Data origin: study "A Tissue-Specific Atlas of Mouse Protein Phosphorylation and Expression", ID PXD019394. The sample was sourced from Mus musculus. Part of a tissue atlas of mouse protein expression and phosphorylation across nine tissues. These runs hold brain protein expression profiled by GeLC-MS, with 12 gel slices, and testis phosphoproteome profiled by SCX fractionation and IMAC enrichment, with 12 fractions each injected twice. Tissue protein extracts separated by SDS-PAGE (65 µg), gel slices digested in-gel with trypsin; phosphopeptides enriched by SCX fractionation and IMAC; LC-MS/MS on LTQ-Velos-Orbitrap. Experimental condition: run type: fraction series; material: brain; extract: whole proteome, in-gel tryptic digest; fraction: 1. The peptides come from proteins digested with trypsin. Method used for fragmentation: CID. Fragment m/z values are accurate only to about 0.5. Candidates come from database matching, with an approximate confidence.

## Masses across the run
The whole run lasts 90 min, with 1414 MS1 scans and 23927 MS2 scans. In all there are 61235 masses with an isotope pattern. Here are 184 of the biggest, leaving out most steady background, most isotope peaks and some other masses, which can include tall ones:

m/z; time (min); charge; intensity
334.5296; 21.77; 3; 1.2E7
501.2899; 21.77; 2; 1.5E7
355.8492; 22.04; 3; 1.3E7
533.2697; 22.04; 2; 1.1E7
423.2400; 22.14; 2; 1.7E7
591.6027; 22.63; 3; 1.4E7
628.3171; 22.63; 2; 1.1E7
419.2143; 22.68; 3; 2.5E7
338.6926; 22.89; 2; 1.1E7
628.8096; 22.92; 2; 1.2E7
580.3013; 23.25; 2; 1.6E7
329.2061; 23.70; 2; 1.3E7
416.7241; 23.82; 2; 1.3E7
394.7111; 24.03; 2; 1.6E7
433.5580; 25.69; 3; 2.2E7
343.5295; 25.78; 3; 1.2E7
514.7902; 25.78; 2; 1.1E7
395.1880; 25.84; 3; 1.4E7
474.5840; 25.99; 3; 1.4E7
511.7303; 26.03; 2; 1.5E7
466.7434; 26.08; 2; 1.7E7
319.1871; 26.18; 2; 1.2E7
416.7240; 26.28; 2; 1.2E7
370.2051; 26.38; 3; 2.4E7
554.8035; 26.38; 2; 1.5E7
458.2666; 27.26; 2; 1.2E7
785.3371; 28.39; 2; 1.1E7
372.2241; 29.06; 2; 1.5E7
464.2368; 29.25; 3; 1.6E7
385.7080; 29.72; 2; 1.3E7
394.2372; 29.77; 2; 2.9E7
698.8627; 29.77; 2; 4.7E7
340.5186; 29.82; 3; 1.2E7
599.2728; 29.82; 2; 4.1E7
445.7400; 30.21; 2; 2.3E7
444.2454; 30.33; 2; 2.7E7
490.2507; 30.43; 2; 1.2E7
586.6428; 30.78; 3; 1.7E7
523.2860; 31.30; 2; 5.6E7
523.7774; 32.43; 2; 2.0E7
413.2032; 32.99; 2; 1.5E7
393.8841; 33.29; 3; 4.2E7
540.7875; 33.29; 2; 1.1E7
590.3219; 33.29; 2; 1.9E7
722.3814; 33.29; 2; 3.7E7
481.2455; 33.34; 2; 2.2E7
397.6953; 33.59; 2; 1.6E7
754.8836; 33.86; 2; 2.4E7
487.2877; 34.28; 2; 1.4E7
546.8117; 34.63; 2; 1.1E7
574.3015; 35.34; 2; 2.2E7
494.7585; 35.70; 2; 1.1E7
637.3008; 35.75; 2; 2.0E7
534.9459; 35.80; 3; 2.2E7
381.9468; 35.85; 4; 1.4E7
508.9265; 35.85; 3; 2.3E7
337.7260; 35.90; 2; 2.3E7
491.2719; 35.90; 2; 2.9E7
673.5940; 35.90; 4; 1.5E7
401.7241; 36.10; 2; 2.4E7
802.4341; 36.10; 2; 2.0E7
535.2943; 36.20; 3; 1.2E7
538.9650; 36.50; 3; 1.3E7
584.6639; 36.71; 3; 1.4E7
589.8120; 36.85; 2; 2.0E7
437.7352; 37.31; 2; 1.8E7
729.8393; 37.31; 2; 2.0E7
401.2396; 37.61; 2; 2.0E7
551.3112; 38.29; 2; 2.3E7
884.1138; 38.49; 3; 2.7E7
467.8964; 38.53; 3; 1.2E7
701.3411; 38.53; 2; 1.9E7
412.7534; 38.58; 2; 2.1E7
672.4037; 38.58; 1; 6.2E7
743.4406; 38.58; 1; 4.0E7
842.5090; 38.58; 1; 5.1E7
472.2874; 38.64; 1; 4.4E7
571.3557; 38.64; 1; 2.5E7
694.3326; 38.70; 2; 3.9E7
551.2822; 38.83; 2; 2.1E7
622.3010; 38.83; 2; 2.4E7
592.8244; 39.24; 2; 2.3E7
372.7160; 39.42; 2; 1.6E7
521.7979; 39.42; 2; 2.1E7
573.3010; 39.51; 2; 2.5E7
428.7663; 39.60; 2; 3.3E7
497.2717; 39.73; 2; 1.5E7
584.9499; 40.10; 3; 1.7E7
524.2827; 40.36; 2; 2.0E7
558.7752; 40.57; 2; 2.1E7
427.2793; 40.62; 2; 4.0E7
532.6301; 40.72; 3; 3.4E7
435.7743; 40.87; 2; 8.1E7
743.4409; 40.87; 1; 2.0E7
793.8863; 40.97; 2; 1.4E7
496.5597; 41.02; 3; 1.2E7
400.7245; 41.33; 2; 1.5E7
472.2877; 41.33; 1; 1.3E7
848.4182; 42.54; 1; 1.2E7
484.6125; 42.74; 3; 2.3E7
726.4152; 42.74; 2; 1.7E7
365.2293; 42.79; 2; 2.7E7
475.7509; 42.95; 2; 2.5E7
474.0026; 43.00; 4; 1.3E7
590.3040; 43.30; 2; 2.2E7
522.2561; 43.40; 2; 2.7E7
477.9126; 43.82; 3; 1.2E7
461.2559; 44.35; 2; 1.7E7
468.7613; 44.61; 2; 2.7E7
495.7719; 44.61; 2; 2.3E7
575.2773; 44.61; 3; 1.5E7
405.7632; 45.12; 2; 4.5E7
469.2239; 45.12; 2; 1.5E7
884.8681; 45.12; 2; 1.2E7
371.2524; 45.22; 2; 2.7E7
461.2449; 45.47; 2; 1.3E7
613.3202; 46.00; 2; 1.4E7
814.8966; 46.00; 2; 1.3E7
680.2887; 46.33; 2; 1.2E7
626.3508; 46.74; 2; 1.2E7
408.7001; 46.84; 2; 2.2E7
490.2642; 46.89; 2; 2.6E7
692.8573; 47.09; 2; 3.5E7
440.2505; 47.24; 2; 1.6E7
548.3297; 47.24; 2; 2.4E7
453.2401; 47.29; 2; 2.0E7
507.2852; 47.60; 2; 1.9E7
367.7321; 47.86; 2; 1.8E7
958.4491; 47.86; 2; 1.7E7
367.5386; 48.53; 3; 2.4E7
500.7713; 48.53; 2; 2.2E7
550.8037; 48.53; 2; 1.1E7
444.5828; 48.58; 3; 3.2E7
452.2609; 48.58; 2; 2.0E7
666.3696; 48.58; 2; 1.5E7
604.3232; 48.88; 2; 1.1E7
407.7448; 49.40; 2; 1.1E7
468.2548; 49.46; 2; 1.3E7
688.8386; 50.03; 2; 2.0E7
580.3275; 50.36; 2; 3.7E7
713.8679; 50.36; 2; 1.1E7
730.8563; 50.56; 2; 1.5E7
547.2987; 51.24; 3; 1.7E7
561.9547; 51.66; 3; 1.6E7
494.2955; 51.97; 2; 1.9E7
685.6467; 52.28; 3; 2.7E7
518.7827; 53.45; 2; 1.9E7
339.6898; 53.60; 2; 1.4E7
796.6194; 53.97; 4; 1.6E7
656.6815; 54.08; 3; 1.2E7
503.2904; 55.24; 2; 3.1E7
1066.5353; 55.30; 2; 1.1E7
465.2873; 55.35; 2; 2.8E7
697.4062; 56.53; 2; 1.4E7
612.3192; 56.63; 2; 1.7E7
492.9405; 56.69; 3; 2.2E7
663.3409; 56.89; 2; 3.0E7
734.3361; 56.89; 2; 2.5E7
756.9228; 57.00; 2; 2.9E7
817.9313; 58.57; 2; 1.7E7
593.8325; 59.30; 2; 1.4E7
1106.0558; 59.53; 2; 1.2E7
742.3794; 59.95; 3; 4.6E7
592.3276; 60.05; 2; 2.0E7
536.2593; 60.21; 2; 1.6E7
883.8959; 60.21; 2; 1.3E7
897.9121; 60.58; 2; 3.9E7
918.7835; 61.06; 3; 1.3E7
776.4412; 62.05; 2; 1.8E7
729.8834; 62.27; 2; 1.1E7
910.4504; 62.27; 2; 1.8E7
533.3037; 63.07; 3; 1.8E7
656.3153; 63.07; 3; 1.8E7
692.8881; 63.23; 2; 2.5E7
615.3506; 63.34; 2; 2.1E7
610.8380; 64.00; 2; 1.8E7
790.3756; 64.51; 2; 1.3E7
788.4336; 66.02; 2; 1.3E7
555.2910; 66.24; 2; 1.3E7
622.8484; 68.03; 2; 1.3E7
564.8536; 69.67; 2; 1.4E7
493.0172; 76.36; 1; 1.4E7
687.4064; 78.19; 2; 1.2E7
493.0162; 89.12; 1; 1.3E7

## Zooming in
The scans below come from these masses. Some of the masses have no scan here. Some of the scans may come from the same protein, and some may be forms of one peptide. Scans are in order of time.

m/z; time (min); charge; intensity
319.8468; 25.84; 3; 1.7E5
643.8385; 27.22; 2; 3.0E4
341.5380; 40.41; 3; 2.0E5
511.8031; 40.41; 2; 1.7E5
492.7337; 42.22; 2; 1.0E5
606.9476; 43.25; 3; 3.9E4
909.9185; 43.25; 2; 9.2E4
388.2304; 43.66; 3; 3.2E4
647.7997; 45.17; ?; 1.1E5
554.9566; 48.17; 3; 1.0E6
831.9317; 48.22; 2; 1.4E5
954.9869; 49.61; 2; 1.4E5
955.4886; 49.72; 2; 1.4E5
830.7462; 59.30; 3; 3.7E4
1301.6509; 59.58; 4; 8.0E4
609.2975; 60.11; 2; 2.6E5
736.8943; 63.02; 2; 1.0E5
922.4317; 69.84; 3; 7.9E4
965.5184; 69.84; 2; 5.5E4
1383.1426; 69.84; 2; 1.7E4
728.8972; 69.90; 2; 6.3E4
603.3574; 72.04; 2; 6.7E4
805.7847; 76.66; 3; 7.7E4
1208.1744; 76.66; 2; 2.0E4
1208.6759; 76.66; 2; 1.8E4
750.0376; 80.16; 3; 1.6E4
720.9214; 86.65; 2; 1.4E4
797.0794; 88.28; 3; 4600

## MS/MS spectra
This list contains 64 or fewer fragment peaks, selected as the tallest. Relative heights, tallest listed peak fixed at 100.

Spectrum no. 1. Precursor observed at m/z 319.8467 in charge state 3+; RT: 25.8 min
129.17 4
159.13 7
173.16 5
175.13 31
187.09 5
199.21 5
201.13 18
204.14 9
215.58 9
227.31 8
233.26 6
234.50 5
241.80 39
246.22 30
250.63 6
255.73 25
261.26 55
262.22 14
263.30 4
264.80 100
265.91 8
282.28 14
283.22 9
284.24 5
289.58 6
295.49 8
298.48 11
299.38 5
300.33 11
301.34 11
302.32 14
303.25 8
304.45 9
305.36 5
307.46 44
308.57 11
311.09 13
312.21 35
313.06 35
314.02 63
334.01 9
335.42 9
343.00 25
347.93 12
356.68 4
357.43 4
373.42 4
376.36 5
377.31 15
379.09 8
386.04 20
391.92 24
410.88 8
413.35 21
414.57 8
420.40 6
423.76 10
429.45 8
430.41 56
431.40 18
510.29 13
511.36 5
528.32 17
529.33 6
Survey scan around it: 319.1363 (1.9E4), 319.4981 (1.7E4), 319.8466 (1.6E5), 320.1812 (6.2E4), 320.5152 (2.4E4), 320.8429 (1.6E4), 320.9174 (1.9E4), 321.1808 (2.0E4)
Shortlist:
1. HKFDLAAR, probability 99%
Protein: HECT-type E3 ubiquitin transferase (Herc1, E9PZP8)
Interpreted peaks: y1 (175.13), y2 (246.22), y4 (430.41), y7^2+ (410.88), b4 (528.32), b4^2+ (264.80), b4-H2O (510.29), b5-H2O^2+ (312.21), b3 or y4-NH3 (413.35), prec-H2O^3+ (314.02), y4 iso1 (431.40), b4-H2O iso1 (511.36), b4 iso1 (529.33)

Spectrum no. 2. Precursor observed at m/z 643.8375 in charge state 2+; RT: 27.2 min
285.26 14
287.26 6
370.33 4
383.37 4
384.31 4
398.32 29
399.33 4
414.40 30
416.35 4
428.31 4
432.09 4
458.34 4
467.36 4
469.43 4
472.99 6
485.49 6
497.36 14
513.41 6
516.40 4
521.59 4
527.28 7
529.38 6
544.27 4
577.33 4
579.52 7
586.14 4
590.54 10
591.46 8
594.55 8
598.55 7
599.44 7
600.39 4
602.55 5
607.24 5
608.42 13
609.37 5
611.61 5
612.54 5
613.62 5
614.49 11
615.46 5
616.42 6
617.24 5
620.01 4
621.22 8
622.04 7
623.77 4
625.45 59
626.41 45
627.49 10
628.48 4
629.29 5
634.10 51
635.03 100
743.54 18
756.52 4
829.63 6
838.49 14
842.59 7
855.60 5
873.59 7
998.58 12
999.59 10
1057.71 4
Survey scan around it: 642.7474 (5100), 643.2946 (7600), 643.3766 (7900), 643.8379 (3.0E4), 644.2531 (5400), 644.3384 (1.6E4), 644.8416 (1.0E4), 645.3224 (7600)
Shortlist:
1. QTSQVETVPAAR, probability 99%
Protein: Protein unc-80 homolog (Unc80, Q8BLN6)
Interpreted peaks: y4 (414.40), y5 (513.41), y6 (614.49), y7 (743.54), y8 (842.59), y10 (1057.71), b5 (544.27), b8 (873.59), b4-NH3 (428.31), b5-NH3 (527.28), b7-H2O (756.52), b8-H2O (855.60), a5 (516.40), prec-H2O^2+ (635.03), y6 iso1 (615.46)

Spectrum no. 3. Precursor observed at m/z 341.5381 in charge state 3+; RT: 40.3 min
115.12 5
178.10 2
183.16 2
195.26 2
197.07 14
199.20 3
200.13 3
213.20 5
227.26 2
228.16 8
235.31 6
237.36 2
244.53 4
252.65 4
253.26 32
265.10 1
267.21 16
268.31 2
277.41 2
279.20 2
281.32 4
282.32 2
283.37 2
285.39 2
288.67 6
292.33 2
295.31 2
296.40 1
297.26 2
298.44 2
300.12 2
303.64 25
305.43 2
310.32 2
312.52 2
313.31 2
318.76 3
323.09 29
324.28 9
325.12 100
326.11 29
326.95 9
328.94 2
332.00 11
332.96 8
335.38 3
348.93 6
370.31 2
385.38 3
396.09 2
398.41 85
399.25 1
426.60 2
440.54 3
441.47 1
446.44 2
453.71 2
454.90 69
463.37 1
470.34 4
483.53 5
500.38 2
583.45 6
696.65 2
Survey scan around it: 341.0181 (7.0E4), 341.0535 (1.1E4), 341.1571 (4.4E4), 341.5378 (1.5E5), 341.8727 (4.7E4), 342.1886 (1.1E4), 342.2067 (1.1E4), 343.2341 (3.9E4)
Shortlist:
1. GGIVLIDAHK, probability 99%
Protein: HECT-type E3 ubiquitin transferase (Herc1, E9PZP8)
Interpreted peaks: y4 (470.34), y5 (583.45), y5^2+ (292.33), y6^2+ (348.93), y7^2+ (398.41), y8^2+ (454.90), y8^3+ (303.64), y9^2+ (483.53), b2 (115.12), b3 (228.16), y2-NH3 (267.21)

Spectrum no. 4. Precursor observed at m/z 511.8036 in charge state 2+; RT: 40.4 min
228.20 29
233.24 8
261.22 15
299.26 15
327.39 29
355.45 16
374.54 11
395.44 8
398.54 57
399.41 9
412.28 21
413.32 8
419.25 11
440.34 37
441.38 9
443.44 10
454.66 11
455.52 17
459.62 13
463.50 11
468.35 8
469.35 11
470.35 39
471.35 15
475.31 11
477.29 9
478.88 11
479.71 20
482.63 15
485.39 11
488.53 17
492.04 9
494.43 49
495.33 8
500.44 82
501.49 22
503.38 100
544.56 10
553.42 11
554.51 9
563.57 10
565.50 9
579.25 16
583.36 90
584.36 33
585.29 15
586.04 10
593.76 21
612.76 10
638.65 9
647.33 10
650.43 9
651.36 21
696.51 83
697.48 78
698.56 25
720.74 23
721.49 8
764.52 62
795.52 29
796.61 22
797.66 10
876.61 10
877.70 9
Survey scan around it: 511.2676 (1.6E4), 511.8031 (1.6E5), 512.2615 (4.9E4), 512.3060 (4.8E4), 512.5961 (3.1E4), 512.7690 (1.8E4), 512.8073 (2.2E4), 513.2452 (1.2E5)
Same neutral mass as scan 3, at another charge and at about the same time. The peaks in common include scan 3's b3, y4, y5 and y7^2+.
Shortlist:
1. GGIVLIDAHK, probability 99%
Protein: HECT-type E3 ubiquitin transferase (Herc1, E9PZP8)
Interpreted peaks: y4 (470.35), y5 (583.36), y6 (696.51), y7 (795.52), y7^2+ (398.54), b3 (228.20), b4 (327.39), b5 (440.34), b6 (553.42), b9 (876.61), b7-H2O (650.43), a4 (299.26), b5 iso1 (441.38), y4 iso1 (471.35), y5 iso1 (584.36)

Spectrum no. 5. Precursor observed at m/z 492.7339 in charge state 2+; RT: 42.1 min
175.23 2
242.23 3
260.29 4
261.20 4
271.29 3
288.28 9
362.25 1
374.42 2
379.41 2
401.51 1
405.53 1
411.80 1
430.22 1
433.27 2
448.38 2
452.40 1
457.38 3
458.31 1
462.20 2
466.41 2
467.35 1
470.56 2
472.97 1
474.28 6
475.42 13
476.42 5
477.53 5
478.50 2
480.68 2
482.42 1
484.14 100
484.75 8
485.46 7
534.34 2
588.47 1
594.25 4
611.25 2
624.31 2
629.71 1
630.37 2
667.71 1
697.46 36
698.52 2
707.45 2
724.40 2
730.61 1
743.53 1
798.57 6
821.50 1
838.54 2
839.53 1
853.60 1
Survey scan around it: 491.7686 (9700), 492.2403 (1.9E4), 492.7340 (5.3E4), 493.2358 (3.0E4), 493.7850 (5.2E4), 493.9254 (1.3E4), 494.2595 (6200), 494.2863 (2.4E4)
Shortlist:
1. WTYC[Carbamidomethyl]INK, probability 99%
Protein: HECT-type E3 ubiquitin transferase (Herc1, E9PZP8)
Interpreted peaks: y3 (374.42), y4 (534.34), y5 (697.46), y6 (798.57), b2 (288.28), a2 (260.29), prec-H2O^2+ (484.14), y5 iso1 (698.52)

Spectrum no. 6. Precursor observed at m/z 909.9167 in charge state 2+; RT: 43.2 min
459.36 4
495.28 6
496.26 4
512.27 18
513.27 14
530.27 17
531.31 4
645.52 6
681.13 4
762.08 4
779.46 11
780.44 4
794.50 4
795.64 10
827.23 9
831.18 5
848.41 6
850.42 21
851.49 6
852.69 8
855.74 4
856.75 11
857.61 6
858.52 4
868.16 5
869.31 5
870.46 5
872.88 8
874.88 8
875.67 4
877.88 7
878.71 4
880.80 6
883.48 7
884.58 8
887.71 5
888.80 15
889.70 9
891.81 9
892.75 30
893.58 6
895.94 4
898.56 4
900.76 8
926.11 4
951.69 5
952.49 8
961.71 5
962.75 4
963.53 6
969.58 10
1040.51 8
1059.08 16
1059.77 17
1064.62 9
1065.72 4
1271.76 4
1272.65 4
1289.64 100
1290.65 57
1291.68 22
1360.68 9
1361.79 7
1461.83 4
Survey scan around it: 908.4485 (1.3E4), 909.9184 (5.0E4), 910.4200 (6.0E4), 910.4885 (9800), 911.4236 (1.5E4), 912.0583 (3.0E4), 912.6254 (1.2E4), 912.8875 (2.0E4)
Shortlist:
1. DNQTAPQTLADM[Oxidation]GGDLR, probability 99%
Protein: HECT-type E3 ubiquitin transferase (Herc1, E9PZP8)
Interpreted peaks: y7 (779.46), y8 (850.42), y9 (963.53), y10 (1064.62), y12 (1289.64), y12^2+ (645.52), y13 (1360.68), y14 (1461.83), y15^2+ (795.64), b4 (459.36), b5 (530.27), b9 (969.58), b10 (1040.51), b5-H2O (512.27), b9-NH3 (952.49), b5 iso1 (531.31), y7 iso1 (780.44), y8 iso1 (851.49), y10 iso1 (1065.72), y12 iso1 (1290.65), y13 iso1 (1361.79)

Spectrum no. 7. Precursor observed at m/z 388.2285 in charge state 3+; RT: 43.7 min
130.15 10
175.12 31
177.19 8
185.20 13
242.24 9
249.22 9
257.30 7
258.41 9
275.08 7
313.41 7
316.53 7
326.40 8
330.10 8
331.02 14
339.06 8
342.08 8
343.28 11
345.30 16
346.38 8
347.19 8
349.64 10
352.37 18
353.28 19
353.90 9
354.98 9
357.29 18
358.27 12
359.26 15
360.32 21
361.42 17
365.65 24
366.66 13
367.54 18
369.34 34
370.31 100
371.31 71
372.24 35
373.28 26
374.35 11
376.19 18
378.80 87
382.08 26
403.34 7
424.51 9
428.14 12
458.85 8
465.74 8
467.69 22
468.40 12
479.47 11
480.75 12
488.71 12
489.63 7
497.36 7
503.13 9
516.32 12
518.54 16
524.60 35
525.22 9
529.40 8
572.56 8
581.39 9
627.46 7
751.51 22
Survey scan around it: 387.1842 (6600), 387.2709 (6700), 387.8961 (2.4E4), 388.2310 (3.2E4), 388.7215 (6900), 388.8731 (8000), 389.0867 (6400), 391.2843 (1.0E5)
Shortlist:
1. AISVPLGGHVGR, probability 95%
Protein: Epithelial discoidin domain-containing receptor 1 (Ddr1, Q03146)
Interpreted peaks: y1 (175.12), y5 (525.22), b2 (185.20), b6 (581.39), b4-H2O (353.28), b5 or y4 (468.40)

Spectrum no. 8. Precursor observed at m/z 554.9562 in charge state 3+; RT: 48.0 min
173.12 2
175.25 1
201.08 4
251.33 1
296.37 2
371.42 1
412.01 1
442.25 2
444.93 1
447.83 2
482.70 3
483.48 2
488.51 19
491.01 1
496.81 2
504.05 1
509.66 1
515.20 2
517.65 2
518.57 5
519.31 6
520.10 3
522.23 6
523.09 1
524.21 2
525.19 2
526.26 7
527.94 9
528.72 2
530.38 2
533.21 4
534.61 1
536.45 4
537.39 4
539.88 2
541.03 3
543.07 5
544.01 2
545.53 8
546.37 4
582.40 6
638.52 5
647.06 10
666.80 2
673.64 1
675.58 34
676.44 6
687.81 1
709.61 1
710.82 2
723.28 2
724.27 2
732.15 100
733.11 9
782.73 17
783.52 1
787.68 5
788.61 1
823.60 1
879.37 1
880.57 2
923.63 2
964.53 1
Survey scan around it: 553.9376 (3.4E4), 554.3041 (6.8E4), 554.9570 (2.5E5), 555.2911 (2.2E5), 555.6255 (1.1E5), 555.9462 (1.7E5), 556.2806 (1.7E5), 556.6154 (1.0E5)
Shortlist:
1. VTLGEQAAALANPHDR, probability 99%
Protein: HECT-type E3 ubiquitin transferase (Herc1, E9PZP8)
Interpreted peaks: y4 (524.21), y10^2+ (518.57), y11^2+ (582.40), y12^2+ (647.06), y13^2+ (675.58), y14^2+ (732.15), y14^3+ (488.51), y15^2+ (782.73), y15^3+ (522.23), b2 (201.08), a2 (173.12)

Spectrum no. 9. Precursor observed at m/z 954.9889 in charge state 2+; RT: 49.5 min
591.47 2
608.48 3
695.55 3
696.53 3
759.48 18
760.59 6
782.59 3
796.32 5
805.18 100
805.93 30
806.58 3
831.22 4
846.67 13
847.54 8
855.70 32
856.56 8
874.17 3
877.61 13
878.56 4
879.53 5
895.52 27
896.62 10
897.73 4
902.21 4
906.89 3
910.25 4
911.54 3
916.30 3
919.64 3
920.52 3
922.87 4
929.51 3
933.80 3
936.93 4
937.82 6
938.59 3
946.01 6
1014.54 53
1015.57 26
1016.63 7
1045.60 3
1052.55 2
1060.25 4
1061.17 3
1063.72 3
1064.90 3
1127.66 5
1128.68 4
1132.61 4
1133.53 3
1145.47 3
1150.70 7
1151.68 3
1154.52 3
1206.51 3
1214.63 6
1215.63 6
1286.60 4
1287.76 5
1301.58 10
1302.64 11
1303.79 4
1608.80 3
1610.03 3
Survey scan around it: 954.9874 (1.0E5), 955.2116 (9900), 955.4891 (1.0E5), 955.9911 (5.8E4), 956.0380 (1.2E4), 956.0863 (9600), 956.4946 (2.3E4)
Shortlist:
1. AQTPPISSLPASPSDEVGR, probability 99%
Protein: HECT-type E3 ubiquitin transferase (Herc1, E9PZP8)
Interpreted peaks: y7 (759.48), y10 (1014.54), y11 (1127.66), y12 (1214.63), y13 (1301.58), y16 (1608.80), y16^2+ (805.18), y17^2+ (855.70), y18^2+ (919.64), b6 (608.48), b7 (695.55), b8 (782.59), b9 (895.52), b11 (1063.72), b12 (1150.70), y17-H2O^2+ (846.67), b6-NH3 (591.47), b9-H2O (877.61), b11-H2O (1045.60), b12-H2O (1132.61), prec-H2O^2+ (946.01), y7 iso1 (760.59), b9 iso1 (896.62), y10 iso1 (1015.57), y11 iso1 (1128.68), b12-H2O iso1 (1133.53), b12 iso1 (1151.68)

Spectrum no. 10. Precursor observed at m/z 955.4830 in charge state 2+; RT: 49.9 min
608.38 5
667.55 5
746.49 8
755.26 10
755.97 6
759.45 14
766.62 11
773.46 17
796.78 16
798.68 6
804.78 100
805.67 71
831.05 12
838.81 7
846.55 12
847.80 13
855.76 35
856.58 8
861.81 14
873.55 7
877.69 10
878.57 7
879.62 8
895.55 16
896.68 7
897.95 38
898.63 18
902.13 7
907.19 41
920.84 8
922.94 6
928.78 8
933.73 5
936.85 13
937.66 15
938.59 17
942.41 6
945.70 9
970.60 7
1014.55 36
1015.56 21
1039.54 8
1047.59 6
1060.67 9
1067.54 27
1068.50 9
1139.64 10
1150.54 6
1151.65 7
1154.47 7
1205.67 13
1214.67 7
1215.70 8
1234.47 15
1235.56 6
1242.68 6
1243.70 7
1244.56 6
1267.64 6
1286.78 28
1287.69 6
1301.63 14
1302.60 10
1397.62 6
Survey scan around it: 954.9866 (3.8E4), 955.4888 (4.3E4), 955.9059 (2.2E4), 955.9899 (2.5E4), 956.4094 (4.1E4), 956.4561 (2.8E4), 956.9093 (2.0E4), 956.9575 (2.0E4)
Shortlist:
1. AQTPPISSLPASPSDEVGR with an M+1 precursor, probability 80%
Protein: HECT-type E3 ubiquitin transferase (Herc1, E9PZP8), if the peptide is right
Interpreted peaks: y7 (759.45), y8 (846.55), y10 (1014.55), y12 (1214.67), y13 (1301.63), y16^2+ (804.78), y17^2+ (855.76), b6 (608.38), b9 (895.55), b12 (1150.54), a7 (667.55), b9 iso1 (896.68), y10 iso1 (1015.56), y13 iso1 (1302.60)

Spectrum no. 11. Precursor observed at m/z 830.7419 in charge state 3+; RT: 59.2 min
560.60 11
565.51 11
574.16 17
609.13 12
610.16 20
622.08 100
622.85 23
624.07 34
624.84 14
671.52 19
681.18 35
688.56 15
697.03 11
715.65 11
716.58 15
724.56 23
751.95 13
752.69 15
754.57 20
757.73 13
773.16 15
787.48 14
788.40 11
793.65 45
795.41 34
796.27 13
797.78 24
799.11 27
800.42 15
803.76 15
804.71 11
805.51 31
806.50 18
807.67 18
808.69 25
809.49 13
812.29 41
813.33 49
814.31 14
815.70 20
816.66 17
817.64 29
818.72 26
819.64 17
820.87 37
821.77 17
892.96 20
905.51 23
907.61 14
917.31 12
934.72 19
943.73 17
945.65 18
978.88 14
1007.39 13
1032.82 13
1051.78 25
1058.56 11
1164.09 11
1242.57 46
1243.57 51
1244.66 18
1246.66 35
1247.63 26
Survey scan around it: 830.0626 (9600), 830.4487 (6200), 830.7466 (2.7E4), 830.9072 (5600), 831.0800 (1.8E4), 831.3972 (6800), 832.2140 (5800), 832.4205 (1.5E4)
Shortlist:
1. SEEMQTVQ[Deamidated]QEQILQETQALQK, probability 40%
2. SEEMQTVQQEQ[Deamidated]ILQETQALQK, probability 25%
3. SEEMQTVQQ[Deamidated]EQILQETQALQK, probability 10%
4. SEEMQ[Deamidated]TVQQEQILQETQALQK, probability 5%
Protein: Plectin (Plec, Q9QXS1), if the peptide is right
Interpreted peaks for the leading candidate: y6 (688.56), y7 (817.64), y8 (945.65), y9 (1058.56), b7 (805.51), y7-NH3 (800.42), b8-NH3 (917.31), y15^2+ or b15-H2O^2+ (892.96), b7 iso1 (806.50)

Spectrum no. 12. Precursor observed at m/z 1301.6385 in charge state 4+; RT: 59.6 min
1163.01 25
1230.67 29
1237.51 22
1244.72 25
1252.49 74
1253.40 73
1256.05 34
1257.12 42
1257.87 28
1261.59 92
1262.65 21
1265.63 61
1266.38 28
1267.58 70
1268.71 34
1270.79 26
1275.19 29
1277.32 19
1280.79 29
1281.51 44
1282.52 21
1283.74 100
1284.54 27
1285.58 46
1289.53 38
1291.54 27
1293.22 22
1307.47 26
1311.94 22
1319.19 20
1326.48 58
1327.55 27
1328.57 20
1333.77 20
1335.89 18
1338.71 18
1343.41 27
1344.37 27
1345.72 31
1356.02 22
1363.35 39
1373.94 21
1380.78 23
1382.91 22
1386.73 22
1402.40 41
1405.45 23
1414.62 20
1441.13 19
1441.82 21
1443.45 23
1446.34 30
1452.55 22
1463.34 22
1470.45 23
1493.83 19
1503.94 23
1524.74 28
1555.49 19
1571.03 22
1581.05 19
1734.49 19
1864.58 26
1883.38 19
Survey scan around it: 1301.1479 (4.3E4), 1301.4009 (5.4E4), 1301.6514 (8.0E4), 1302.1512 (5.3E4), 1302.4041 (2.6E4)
Shortlist: unassigned

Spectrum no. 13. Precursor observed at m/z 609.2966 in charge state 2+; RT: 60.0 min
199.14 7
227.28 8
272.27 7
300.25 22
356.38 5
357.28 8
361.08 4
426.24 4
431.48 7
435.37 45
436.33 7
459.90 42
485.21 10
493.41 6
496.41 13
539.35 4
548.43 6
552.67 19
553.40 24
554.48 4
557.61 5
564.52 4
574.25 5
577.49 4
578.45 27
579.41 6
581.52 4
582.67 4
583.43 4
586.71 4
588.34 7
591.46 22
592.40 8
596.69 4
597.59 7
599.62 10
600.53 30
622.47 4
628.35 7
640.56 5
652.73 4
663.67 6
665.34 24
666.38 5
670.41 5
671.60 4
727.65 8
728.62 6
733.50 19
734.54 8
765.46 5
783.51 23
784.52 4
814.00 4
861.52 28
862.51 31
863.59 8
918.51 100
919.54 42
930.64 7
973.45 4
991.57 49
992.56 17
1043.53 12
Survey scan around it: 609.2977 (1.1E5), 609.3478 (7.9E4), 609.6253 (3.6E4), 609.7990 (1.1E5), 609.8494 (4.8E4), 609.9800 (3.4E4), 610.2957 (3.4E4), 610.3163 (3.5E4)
Shortlist:
1. LWGPVSGC[Carbamidomethyl]WR, probability 99%
Protein: HECT-type E3 ubiquitin transferase (Herc1, E9PZP8)
Interpreted peaks: y4 (578.45), y5 (665.34), y7 (861.52), y8 (918.51), y8^2+ (459.90), b2 (300.25), b3 (357.28), b5 (553.40), b6 (640.56), b9 (1043.53), b6-H2O (622.47), a2 (272.27), a4 (426.24), prec-H2O^2+ (600.53), b5 iso1 (554.48), y4 iso1 (579.41), y5 iso1 (666.38), y8 iso1 (919.54)

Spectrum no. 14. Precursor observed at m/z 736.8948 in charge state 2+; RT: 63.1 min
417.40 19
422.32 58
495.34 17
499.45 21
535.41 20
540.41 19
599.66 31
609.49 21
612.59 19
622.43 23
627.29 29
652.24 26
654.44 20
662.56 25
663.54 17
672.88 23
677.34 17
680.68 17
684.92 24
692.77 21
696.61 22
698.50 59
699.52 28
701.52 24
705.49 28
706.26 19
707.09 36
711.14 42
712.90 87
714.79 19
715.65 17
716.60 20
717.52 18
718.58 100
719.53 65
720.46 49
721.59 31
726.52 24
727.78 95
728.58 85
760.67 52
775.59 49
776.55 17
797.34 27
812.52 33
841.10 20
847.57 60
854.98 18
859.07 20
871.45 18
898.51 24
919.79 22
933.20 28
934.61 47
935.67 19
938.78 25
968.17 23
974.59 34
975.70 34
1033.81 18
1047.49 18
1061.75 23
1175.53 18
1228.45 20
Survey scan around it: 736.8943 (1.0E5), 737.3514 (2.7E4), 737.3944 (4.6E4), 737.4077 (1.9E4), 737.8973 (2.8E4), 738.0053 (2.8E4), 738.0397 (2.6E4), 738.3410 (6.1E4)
Shortlist:
1. AVQLSYLYLGAM[Oxidation]K, probability 99%
Protein: HECT-type E3 ubiquitin transferase (Herc1, E9PZP8)
Interpreted peaks: y4 (422.32), y5 (535.41), y6 (698.50), y8 (974.59), y9 (1061.75), y11^2+ (652.24), y12^2+ (701.52), b5 (499.45), b6 (662.56), b7 (775.59), b8 (938.78), b9-H2O (1033.81), prec-H2O^2+ (727.78), y6 iso1 (699.52), b7 iso1 (776.55)

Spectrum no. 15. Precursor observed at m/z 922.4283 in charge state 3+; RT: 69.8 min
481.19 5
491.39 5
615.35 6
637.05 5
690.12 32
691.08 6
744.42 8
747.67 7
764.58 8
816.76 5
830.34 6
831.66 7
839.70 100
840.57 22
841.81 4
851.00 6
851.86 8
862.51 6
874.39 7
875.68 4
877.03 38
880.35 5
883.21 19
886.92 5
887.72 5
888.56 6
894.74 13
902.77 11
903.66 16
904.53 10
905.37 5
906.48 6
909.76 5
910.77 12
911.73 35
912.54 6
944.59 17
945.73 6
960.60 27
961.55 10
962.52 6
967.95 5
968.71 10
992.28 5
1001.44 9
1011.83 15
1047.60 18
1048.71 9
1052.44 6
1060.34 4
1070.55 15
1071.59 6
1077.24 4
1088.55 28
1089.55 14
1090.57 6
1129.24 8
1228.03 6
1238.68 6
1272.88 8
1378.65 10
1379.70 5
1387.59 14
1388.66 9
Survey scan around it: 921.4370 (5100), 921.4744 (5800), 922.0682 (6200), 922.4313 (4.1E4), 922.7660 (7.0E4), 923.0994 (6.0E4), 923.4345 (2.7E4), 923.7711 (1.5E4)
Shortlist:
1. LEGDAEESLGSPSDPSFSPVSWSISGK, probability 90%
Protein: HECT-type E3 ubiquitin transferase (Herc1, E9PZP8)
Interpreted peaks: y5 (491.39), y7 (764.58), y9 (960.60), y10 (1047.60), y13 (1378.65), y13^2+ (690.12), y16^2+ (839.70), y17^2+ (883.21), y18^2+ (911.73), y19^2+ (967.95), y20^2+ (1011.83), b6 (615.35), b7 (744.42), b9 (944.59), b11 (1088.55), b13^2+ (637.05), b14 (1387.59), b18^2+ (903.66), b11-H2O (1070.55), b10 or b20^2+ (1001.44), b25-H2O^2+ or b13 (1272.88), b9 iso1 (945.73), y9 iso1 (961.55), y10 iso1 (1048.71), b11-H2O iso1 (1071.59), b11 iso1 (1089.55), y13 iso1 (1379.70), b14 iso1 (1388.66)

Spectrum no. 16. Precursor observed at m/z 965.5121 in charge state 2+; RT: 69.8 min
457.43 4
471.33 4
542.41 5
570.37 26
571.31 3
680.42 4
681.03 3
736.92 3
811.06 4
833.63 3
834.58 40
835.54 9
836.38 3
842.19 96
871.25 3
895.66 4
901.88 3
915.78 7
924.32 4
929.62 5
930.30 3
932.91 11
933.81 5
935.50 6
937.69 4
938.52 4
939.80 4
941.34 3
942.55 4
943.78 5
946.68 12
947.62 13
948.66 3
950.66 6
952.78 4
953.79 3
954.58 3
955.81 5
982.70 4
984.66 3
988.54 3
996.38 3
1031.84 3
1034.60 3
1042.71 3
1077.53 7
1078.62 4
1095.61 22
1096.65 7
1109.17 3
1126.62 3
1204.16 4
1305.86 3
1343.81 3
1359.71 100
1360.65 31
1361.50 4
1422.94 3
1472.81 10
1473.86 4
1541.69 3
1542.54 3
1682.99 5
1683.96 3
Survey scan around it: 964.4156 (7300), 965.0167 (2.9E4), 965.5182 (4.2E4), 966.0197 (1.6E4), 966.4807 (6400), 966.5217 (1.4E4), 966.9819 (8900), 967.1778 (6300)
Shortlist:
1. M[Oxidation]VPIIPGGNSIPLTFSNR with an M+1 precursor, probability 90%
Protein: HECT-type E3 ubiquitin transferase (Herc1, E9PZP8)
Interpreted peaks: y7 (834.58), y8 (947.62), y9 (1034.60), y13 (1359.71), y13^2+ (680.42), y14 (1472.81), y14^2+ (736.92), y16 (1682.99), y16^2+ (842.19), b4 (457.43), b5 (570.37), b11 (1095.61), b13 (1305.86), y8-H2O (929.62), b11-H2O (1077.53), a5 (542.41), a10 (954.58), b5 iso1 (571.31), y7 iso1 (835.54), y8 iso1 (948.66), b11 iso1 (1096.65), y13 iso1 (1360.65), y14 iso1 (1473.86), y16 iso1 (1683.96)

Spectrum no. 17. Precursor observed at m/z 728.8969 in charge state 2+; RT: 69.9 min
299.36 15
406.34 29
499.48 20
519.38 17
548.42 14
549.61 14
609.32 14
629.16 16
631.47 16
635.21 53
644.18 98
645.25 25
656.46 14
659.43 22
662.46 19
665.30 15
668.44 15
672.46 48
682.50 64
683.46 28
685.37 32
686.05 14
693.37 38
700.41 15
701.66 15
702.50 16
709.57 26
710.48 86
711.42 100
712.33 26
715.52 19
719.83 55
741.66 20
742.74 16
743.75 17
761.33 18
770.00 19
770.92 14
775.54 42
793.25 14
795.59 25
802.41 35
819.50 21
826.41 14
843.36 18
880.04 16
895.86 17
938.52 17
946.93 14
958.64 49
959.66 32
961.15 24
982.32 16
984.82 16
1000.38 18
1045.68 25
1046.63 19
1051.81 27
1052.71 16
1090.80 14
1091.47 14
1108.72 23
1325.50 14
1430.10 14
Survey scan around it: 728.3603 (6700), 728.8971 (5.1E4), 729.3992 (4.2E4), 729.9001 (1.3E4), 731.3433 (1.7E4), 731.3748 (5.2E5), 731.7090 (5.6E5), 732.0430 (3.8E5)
Relative to scan 14, this peptide measures about 16.00 Da lighter. Shared peaks include scan 14's b5, b6, b7 and b8. Moved by the same mass: that scan's y4 to 406.34, y5 to 519.38, y6 to 682.50, y8 to 958.64, y9 to 1045.68.
Shortlist:
1. AVQLSYLYLGAMK, probability 99%
Protein: HECT-type E3 ubiquitin transferase (Herc1, E9PZP8)
Interpreted peaks: y4 (406.34), y5 (519.38), y6 (682.50), y7 (795.59), y8 (958.64), y9 (1045.68), y11^2+ (644.18), y12^2+ (693.37), b3 (299.36), b5 (499.48), b6 (662.46), b7 (775.54), b8 (938.52), b9 (1051.81), b10 (1108.72), b10-H2O (1090.80), prec-H2O^2+ (719.83), y6 iso1 (683.46), y8 iso1 (959.66), y9 iso1 (1046.63), b9 iso1 (1052.71)

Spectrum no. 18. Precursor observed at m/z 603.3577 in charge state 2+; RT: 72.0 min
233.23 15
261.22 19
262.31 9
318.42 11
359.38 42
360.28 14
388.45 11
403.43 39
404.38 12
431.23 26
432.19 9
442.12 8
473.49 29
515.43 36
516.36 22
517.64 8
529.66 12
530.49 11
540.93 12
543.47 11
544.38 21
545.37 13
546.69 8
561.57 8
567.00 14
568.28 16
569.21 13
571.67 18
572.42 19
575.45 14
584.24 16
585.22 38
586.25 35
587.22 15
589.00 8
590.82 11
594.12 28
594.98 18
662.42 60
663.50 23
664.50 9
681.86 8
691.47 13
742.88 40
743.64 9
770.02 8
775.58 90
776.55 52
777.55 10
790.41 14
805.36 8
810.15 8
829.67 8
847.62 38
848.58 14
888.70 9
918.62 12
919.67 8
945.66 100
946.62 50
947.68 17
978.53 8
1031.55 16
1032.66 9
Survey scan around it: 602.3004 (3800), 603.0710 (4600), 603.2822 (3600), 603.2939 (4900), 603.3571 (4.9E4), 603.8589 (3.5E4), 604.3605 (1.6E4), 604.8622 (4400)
Shortlist:
1. FLGILM[Oxidation]GVAIR, probability 99%
Protein: HECT-type E3 ubiquitin transferase (Herc1, E9PZP8)
Interpreted peaks: y3 (359.38), y5 (515.43), y6 (662.42), y7 (775.58), y7^2+ (388.45), y8 (888.70), y9 (945.66), y9^2+ (473.49), b2 (261.22), b3 (318.42), b4 (431.23), b5 (544.38), b6 (691.47), b8 (847.62), b9 (918.62), b10 (1031.55), b8-H2O (829.67), a2 (233.23), y3 iso1 (360.28), b4 iso1 (432.19), y6 iso1 (663.50), y7 iso1 (776.55), b8 iso1 (848.58), b9 iso1 (919.67), y9 iso1 (946.62), b10 iso1 (1032.66)

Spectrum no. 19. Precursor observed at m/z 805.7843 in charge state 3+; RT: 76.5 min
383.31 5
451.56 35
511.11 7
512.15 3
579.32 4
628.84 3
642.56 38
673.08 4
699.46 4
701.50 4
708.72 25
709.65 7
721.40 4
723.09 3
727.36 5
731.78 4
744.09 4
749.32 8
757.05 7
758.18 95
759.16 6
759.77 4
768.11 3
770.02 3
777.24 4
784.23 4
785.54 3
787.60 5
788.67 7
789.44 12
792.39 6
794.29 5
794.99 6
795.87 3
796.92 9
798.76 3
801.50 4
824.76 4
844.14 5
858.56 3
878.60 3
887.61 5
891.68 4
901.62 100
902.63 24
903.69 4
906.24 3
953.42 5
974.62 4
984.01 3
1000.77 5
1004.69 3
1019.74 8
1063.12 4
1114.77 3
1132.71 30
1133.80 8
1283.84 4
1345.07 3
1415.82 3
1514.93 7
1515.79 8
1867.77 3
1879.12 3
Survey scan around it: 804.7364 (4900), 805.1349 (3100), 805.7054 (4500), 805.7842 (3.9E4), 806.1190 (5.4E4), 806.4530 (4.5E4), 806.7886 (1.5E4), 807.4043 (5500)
Shortlist:
1. APGVSVPLQLGLPDAVPPQYGALR, probability 90%
Protein: HECT-type E3 ubiquitin transferase (Herc1, E9PZP8)
Interpreted peaks: y5 (579.32), y8 (901.62), y8^2+ (451.56), y12 (1283.84), y12^2+ (642.56), y14^2+ (727.36), y15^2+ (784.23), y18^2+ (953.42), b8 (721.40), b11 (1019.74), b12 (1132.71), b14^2+ (673.08), b15 (1415.82), b15^2+ (708.72), b16 (1514.93), b16^2+ (758.18), b12-H2O (1114.77), y8 iso1 (902.63), b12 iso1 (1133.80), b16 iso1 (1515.79)

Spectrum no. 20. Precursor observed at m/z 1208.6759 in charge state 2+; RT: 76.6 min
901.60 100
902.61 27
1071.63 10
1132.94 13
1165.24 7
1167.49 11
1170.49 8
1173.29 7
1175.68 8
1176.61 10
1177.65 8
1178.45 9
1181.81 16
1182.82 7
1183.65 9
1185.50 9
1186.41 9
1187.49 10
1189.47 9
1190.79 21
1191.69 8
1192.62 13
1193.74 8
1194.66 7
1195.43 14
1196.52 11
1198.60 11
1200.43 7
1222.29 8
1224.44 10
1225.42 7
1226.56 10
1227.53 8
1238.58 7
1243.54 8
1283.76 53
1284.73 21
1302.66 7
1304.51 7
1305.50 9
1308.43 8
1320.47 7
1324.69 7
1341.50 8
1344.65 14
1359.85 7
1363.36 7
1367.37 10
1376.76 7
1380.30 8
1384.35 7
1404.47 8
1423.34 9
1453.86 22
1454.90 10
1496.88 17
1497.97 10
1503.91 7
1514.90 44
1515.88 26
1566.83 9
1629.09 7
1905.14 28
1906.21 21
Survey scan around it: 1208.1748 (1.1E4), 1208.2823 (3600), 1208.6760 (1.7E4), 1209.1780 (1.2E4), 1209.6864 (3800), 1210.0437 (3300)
Shortlist:
1. APGVSVPLQLGLPDAVPPQYGALR with an M+1 precursor, probability 90%
Protein: HECT-type E3 ubiquitin transferase (Herc1, E9PZP8)
Interpreted peaks: y8 (901.60), y10 (1071.63), y12 (1283.76), y14 (1453.86), y15 (1566.83), y18 (1905.14), b16 (1514.90), b16-H2O (1496.88), y8 iso1 (902.61), y12 iso1 (1284.73), y14 iso1 (1454.90), b16-H2O iso1 (1497.97), b16 iso1 (1515.88), y18 iso1 (1906.21)

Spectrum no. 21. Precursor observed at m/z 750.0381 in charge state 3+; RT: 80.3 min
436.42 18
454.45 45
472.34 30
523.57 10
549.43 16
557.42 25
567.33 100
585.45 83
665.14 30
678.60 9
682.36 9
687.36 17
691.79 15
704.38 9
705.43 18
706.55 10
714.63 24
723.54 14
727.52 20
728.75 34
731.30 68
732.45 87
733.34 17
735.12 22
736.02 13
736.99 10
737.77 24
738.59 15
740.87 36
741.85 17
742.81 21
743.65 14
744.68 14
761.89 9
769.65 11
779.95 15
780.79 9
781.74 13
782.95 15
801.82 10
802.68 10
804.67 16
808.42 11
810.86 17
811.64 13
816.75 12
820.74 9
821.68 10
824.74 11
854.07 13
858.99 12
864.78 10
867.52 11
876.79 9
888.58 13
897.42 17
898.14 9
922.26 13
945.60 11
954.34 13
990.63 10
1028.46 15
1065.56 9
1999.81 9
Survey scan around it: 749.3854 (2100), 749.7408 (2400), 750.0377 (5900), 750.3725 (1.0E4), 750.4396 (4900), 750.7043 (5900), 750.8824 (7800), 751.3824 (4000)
Shortlist: none found

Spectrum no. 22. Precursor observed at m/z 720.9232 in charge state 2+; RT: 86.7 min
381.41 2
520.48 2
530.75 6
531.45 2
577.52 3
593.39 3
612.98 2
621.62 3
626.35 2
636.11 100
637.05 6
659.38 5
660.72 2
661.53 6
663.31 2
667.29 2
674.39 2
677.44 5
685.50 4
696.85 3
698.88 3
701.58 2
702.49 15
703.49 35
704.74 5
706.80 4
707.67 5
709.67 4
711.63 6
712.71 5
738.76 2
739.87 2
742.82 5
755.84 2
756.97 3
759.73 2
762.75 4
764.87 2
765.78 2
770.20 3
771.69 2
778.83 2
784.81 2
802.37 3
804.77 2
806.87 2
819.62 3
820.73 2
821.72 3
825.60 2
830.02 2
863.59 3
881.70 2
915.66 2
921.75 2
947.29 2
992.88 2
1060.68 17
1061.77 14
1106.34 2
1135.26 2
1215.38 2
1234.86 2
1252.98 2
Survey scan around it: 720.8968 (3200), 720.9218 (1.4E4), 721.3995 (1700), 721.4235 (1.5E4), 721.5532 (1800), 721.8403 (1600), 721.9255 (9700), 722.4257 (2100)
Shortlist:
1. GIPLPIQTFLWR, probability 70%
Protein: Protein unc-80 homolog (Unc80, Q8BLN6), if the peptide is right
Interpreted peaks: y8 (1060.68), y10^2+ (636.11), b4 (381.41), b7-H2O (701.58), b7-NH3 (702.49), b8-H2O (802.37), y8 iso1 (1061.77)

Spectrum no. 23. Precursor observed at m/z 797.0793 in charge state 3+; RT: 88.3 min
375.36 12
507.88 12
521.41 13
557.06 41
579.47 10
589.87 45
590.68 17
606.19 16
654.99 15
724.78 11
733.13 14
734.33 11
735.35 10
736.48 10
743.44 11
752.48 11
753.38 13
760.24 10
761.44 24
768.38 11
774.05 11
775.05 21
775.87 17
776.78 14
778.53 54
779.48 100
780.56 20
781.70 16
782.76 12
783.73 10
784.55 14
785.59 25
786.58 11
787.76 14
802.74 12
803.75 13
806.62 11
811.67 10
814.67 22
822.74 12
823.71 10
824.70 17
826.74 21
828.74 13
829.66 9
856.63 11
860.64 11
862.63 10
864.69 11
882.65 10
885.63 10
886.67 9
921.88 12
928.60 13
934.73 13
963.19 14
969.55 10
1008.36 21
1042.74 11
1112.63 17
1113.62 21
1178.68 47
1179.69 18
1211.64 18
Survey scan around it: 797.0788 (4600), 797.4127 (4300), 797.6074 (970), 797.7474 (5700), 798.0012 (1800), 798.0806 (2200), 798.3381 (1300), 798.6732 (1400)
Shortlist:
1. LSTS[Phospho]PPPPAIAVPLLEM[Oxidation]GFSLR, probability 70%
2. LS[Phospho]TSPPPPAIAVPLLEM[Oxidation]GFSLR, probability 15%
3. LST[Phospho]SPPPPAIAVPLLEM[Oxidation]GFSLR, probability 5%
Protein: HECT-type E3 ubiquitin transferase (Herc1, E9PZP8)
Interpreted peaks for the leading candidate: y3 (375.36), y5 (579.47), y10 (1178.68), y10^2+ (589.87), b7 (760.24), b9 (928.60), b11 (1112.63), b11^2+ (557.06), b12 (1211.64), b13^2+ (654.99), b18^2+ (934.73), b19^2+ (1008.36), b11-H3PO4^2+ (507.88), b18-H3PO4^2+ (885.63), b13-H3PO4^2+ or b12^2+ (606.19), y10 iso1 (1179.69)

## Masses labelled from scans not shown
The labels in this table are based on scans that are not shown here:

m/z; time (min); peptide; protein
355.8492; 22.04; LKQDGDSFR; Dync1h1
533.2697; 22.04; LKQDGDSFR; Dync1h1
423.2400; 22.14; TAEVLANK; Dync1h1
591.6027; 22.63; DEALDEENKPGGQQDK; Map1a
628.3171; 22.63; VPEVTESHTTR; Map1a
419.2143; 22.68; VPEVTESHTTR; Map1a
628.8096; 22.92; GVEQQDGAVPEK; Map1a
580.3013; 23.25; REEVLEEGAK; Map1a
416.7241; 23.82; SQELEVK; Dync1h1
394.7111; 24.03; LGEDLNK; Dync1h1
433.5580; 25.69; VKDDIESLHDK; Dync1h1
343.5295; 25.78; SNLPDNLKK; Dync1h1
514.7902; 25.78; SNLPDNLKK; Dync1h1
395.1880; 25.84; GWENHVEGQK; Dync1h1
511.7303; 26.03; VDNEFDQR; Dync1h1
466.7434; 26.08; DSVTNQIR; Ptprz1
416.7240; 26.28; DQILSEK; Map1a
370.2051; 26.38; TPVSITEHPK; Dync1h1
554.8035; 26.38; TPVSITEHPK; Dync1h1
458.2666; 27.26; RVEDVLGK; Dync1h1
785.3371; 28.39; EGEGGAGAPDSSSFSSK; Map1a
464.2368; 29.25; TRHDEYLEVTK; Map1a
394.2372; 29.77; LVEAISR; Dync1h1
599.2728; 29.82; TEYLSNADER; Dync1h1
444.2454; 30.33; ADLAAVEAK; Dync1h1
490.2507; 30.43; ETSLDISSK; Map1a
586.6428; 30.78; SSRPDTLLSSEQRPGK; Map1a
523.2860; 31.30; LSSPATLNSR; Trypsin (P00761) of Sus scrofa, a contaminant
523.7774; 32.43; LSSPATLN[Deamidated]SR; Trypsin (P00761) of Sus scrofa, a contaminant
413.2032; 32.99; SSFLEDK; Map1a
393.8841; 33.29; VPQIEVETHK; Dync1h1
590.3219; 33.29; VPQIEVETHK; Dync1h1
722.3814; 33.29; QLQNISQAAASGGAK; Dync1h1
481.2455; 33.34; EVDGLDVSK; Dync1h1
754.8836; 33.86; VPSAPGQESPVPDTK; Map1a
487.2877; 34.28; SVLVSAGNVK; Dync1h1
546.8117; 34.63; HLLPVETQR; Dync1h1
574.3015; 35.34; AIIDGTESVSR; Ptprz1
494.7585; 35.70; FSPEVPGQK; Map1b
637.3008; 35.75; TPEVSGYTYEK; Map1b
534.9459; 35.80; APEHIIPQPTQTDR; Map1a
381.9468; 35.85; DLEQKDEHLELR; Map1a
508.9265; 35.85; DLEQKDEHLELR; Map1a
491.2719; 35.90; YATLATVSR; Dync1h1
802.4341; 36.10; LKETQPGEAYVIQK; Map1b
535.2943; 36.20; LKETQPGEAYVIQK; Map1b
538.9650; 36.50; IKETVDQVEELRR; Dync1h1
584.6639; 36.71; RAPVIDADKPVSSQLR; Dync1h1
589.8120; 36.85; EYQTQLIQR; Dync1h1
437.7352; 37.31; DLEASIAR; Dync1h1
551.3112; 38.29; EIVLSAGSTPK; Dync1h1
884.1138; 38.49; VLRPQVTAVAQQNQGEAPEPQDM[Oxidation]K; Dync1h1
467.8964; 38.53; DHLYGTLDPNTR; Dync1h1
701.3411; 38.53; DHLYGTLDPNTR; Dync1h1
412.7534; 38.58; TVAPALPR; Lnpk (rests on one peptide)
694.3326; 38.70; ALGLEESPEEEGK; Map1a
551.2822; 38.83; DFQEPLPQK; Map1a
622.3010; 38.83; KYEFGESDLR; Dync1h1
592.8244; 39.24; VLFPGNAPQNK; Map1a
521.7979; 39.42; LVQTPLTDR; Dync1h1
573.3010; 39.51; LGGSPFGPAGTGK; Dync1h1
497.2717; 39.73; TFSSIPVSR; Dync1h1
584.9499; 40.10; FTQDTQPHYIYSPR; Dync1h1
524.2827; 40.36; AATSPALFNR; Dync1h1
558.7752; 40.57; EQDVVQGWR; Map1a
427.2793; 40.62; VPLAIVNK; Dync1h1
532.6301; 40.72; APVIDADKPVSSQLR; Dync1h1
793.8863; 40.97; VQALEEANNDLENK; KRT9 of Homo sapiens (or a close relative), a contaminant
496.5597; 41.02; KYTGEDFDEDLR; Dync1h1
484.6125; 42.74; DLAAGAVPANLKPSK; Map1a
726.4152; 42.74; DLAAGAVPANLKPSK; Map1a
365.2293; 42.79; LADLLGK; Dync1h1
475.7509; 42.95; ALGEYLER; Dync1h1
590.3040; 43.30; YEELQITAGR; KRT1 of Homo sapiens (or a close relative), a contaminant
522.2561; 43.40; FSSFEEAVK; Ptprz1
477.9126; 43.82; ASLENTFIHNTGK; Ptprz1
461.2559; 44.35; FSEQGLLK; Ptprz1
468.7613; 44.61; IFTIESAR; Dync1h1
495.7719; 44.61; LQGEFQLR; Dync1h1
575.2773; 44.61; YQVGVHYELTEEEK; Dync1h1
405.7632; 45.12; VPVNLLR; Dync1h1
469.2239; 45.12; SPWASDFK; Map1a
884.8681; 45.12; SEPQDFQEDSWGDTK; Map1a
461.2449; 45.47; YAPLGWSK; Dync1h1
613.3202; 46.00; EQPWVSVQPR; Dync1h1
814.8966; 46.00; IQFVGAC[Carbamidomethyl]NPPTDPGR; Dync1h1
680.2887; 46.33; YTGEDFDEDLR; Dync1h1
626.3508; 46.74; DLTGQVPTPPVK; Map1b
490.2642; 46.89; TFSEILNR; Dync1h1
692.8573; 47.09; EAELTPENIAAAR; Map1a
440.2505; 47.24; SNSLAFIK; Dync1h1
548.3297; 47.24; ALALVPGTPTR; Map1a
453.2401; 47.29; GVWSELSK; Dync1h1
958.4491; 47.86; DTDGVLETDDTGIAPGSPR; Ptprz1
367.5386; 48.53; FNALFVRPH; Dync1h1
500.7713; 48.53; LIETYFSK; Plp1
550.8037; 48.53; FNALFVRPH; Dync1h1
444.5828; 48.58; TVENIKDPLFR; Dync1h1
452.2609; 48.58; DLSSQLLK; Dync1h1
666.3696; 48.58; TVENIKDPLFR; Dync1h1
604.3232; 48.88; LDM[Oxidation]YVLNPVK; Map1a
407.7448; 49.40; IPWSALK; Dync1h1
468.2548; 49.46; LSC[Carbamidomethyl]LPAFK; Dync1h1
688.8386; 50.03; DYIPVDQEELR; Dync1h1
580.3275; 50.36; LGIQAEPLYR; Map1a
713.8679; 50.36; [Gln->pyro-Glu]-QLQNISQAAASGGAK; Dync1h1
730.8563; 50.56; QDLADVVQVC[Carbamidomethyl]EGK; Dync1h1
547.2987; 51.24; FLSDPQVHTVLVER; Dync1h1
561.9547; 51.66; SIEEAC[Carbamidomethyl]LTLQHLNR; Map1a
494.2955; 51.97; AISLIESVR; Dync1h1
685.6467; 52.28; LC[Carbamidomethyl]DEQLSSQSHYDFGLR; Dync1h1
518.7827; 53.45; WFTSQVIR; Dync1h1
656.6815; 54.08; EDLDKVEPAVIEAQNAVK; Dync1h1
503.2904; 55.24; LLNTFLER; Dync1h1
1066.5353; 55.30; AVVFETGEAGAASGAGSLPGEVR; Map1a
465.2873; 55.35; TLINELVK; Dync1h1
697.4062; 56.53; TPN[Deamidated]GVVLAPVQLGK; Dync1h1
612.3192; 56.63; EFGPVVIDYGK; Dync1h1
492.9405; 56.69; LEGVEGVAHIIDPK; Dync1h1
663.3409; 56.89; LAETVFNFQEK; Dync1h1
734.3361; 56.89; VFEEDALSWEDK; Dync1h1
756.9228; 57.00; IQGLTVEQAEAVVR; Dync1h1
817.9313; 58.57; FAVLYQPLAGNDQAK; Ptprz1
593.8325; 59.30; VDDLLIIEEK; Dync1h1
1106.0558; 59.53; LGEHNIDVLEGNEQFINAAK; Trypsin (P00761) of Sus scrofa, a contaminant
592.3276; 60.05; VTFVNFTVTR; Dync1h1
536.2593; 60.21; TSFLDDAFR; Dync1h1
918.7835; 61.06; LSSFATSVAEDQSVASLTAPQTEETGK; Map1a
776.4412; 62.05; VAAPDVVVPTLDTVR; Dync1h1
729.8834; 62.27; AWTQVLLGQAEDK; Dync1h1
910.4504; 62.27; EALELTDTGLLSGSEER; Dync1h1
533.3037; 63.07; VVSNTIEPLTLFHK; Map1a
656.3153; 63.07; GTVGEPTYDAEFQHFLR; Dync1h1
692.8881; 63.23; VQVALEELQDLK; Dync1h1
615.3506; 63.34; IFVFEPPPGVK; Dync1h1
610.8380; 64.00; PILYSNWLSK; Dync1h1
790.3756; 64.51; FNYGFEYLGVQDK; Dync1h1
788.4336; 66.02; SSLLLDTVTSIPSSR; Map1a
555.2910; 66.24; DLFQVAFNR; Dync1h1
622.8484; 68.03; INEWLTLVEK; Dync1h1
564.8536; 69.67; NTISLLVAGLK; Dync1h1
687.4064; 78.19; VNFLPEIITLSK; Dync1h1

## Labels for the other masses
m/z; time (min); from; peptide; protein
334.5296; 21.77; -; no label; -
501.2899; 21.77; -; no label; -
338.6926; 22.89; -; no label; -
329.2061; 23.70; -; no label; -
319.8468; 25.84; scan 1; HKFDLAAR; Herc1
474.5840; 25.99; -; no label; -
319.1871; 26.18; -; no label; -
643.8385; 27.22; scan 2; QTSQVETVPAAR; Unc80
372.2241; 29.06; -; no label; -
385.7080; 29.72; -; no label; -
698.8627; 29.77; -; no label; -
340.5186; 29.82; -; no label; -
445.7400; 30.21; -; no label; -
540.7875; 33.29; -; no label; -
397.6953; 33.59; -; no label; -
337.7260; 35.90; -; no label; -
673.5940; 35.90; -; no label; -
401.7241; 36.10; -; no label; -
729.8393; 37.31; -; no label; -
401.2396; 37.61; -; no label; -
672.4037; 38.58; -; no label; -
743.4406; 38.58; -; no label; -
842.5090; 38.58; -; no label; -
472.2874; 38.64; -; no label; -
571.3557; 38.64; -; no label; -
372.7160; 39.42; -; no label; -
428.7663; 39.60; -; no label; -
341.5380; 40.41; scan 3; GGIVLIDAHK; Herc1
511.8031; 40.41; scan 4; GGIVLIDAHK; Herc1
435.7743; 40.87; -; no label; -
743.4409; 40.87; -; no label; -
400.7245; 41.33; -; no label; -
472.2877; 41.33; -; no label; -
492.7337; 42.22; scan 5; WTYC[Carbamidomethyl]INK; Herc1
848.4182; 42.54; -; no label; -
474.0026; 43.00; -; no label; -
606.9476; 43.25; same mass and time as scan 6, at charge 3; DNQTAPQTLADM[Oxidation]GGDLR; Herc1
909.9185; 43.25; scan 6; DNQTAPQTLADM[Oxidation]GGDLR; Herc1
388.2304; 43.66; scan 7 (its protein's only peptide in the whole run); AISVPLGGHVGR; Ddr1 (rests on one peptide)
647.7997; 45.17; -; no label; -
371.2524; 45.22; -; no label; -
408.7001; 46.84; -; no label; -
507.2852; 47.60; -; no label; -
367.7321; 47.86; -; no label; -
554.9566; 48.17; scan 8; VTLGEQAAALANPHDR; Herc1
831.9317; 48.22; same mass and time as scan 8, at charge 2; VTLGEQAAALANPHDR; Herc1
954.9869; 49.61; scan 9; AQTPPISSLPASPSDEVGR; Herc1
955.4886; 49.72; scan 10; AQTPPISSLPASPSDEVGR with an M+1 precursor (uncertain); Herc1, if the peptide is right
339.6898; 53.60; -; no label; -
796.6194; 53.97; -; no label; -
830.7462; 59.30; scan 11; SEEMQTVQ[Deamidated]QEQILQETQALQK (only a guess); Plec, if the peptide is right
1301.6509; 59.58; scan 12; no label; -
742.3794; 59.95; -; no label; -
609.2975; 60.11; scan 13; LWGPVSGC[Carbamidomethyl]WR; Herc1
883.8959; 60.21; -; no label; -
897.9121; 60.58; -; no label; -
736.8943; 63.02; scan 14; AVQLSYLYLGAM[Oxidation]K; Herc1
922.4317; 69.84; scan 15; LEGDAEESLGSPSDPSFSPVSWSISGK; Herc1
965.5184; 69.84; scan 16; M[Oxidation]VPIIPGGNSIPLTFSNR with an M+1 precursor; Herc1
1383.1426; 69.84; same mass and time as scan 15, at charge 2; LEGDAEESLGSPSDPSFSPVSWSISGK; Herc1
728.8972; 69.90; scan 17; AVQLSYLYLGAMK; Herc1
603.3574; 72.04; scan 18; FLGILM[Oxidation]GVAIR; Herc1
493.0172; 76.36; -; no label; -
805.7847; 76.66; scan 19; APGVSVPLQLGLPDAVPPQYGALR; Herc1
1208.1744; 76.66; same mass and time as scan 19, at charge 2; APGVSVPLQLGLPDAVPPQYGALR; Herc1
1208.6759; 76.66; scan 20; APGVSVPLQLGLPDAVPPQYGALR with an M+1 precursor; Herc1
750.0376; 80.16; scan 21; no label; -
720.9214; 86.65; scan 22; GIPLPIQTFLWR (uncertain); Unc80, if the peptide is right
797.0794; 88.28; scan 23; LSTS[Phospho]PPPPAIAVPLLEM[Oxidation]GFSLR (site uncertain); Herc1
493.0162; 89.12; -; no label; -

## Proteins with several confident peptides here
- Scans 1, 3, 4, 5, 6, 8, 9, 13, 14, 15, 16, 17, 18, 19, 20 and 23: 13 peptides of HECT-type E3 ubiquitin transferase (Herc1, E9PZP8). These scans cover residues 2227-2233, 2503-2515, 2697-2715, 2742-2763, 2878-2885, 3153-3168, 3399-3415, 3471-3497, 3615-3624, 3650-3659, 4365-4388, 4579-4589 and 4661-4678 of its 4859 residues. Scan 10 may belong here too.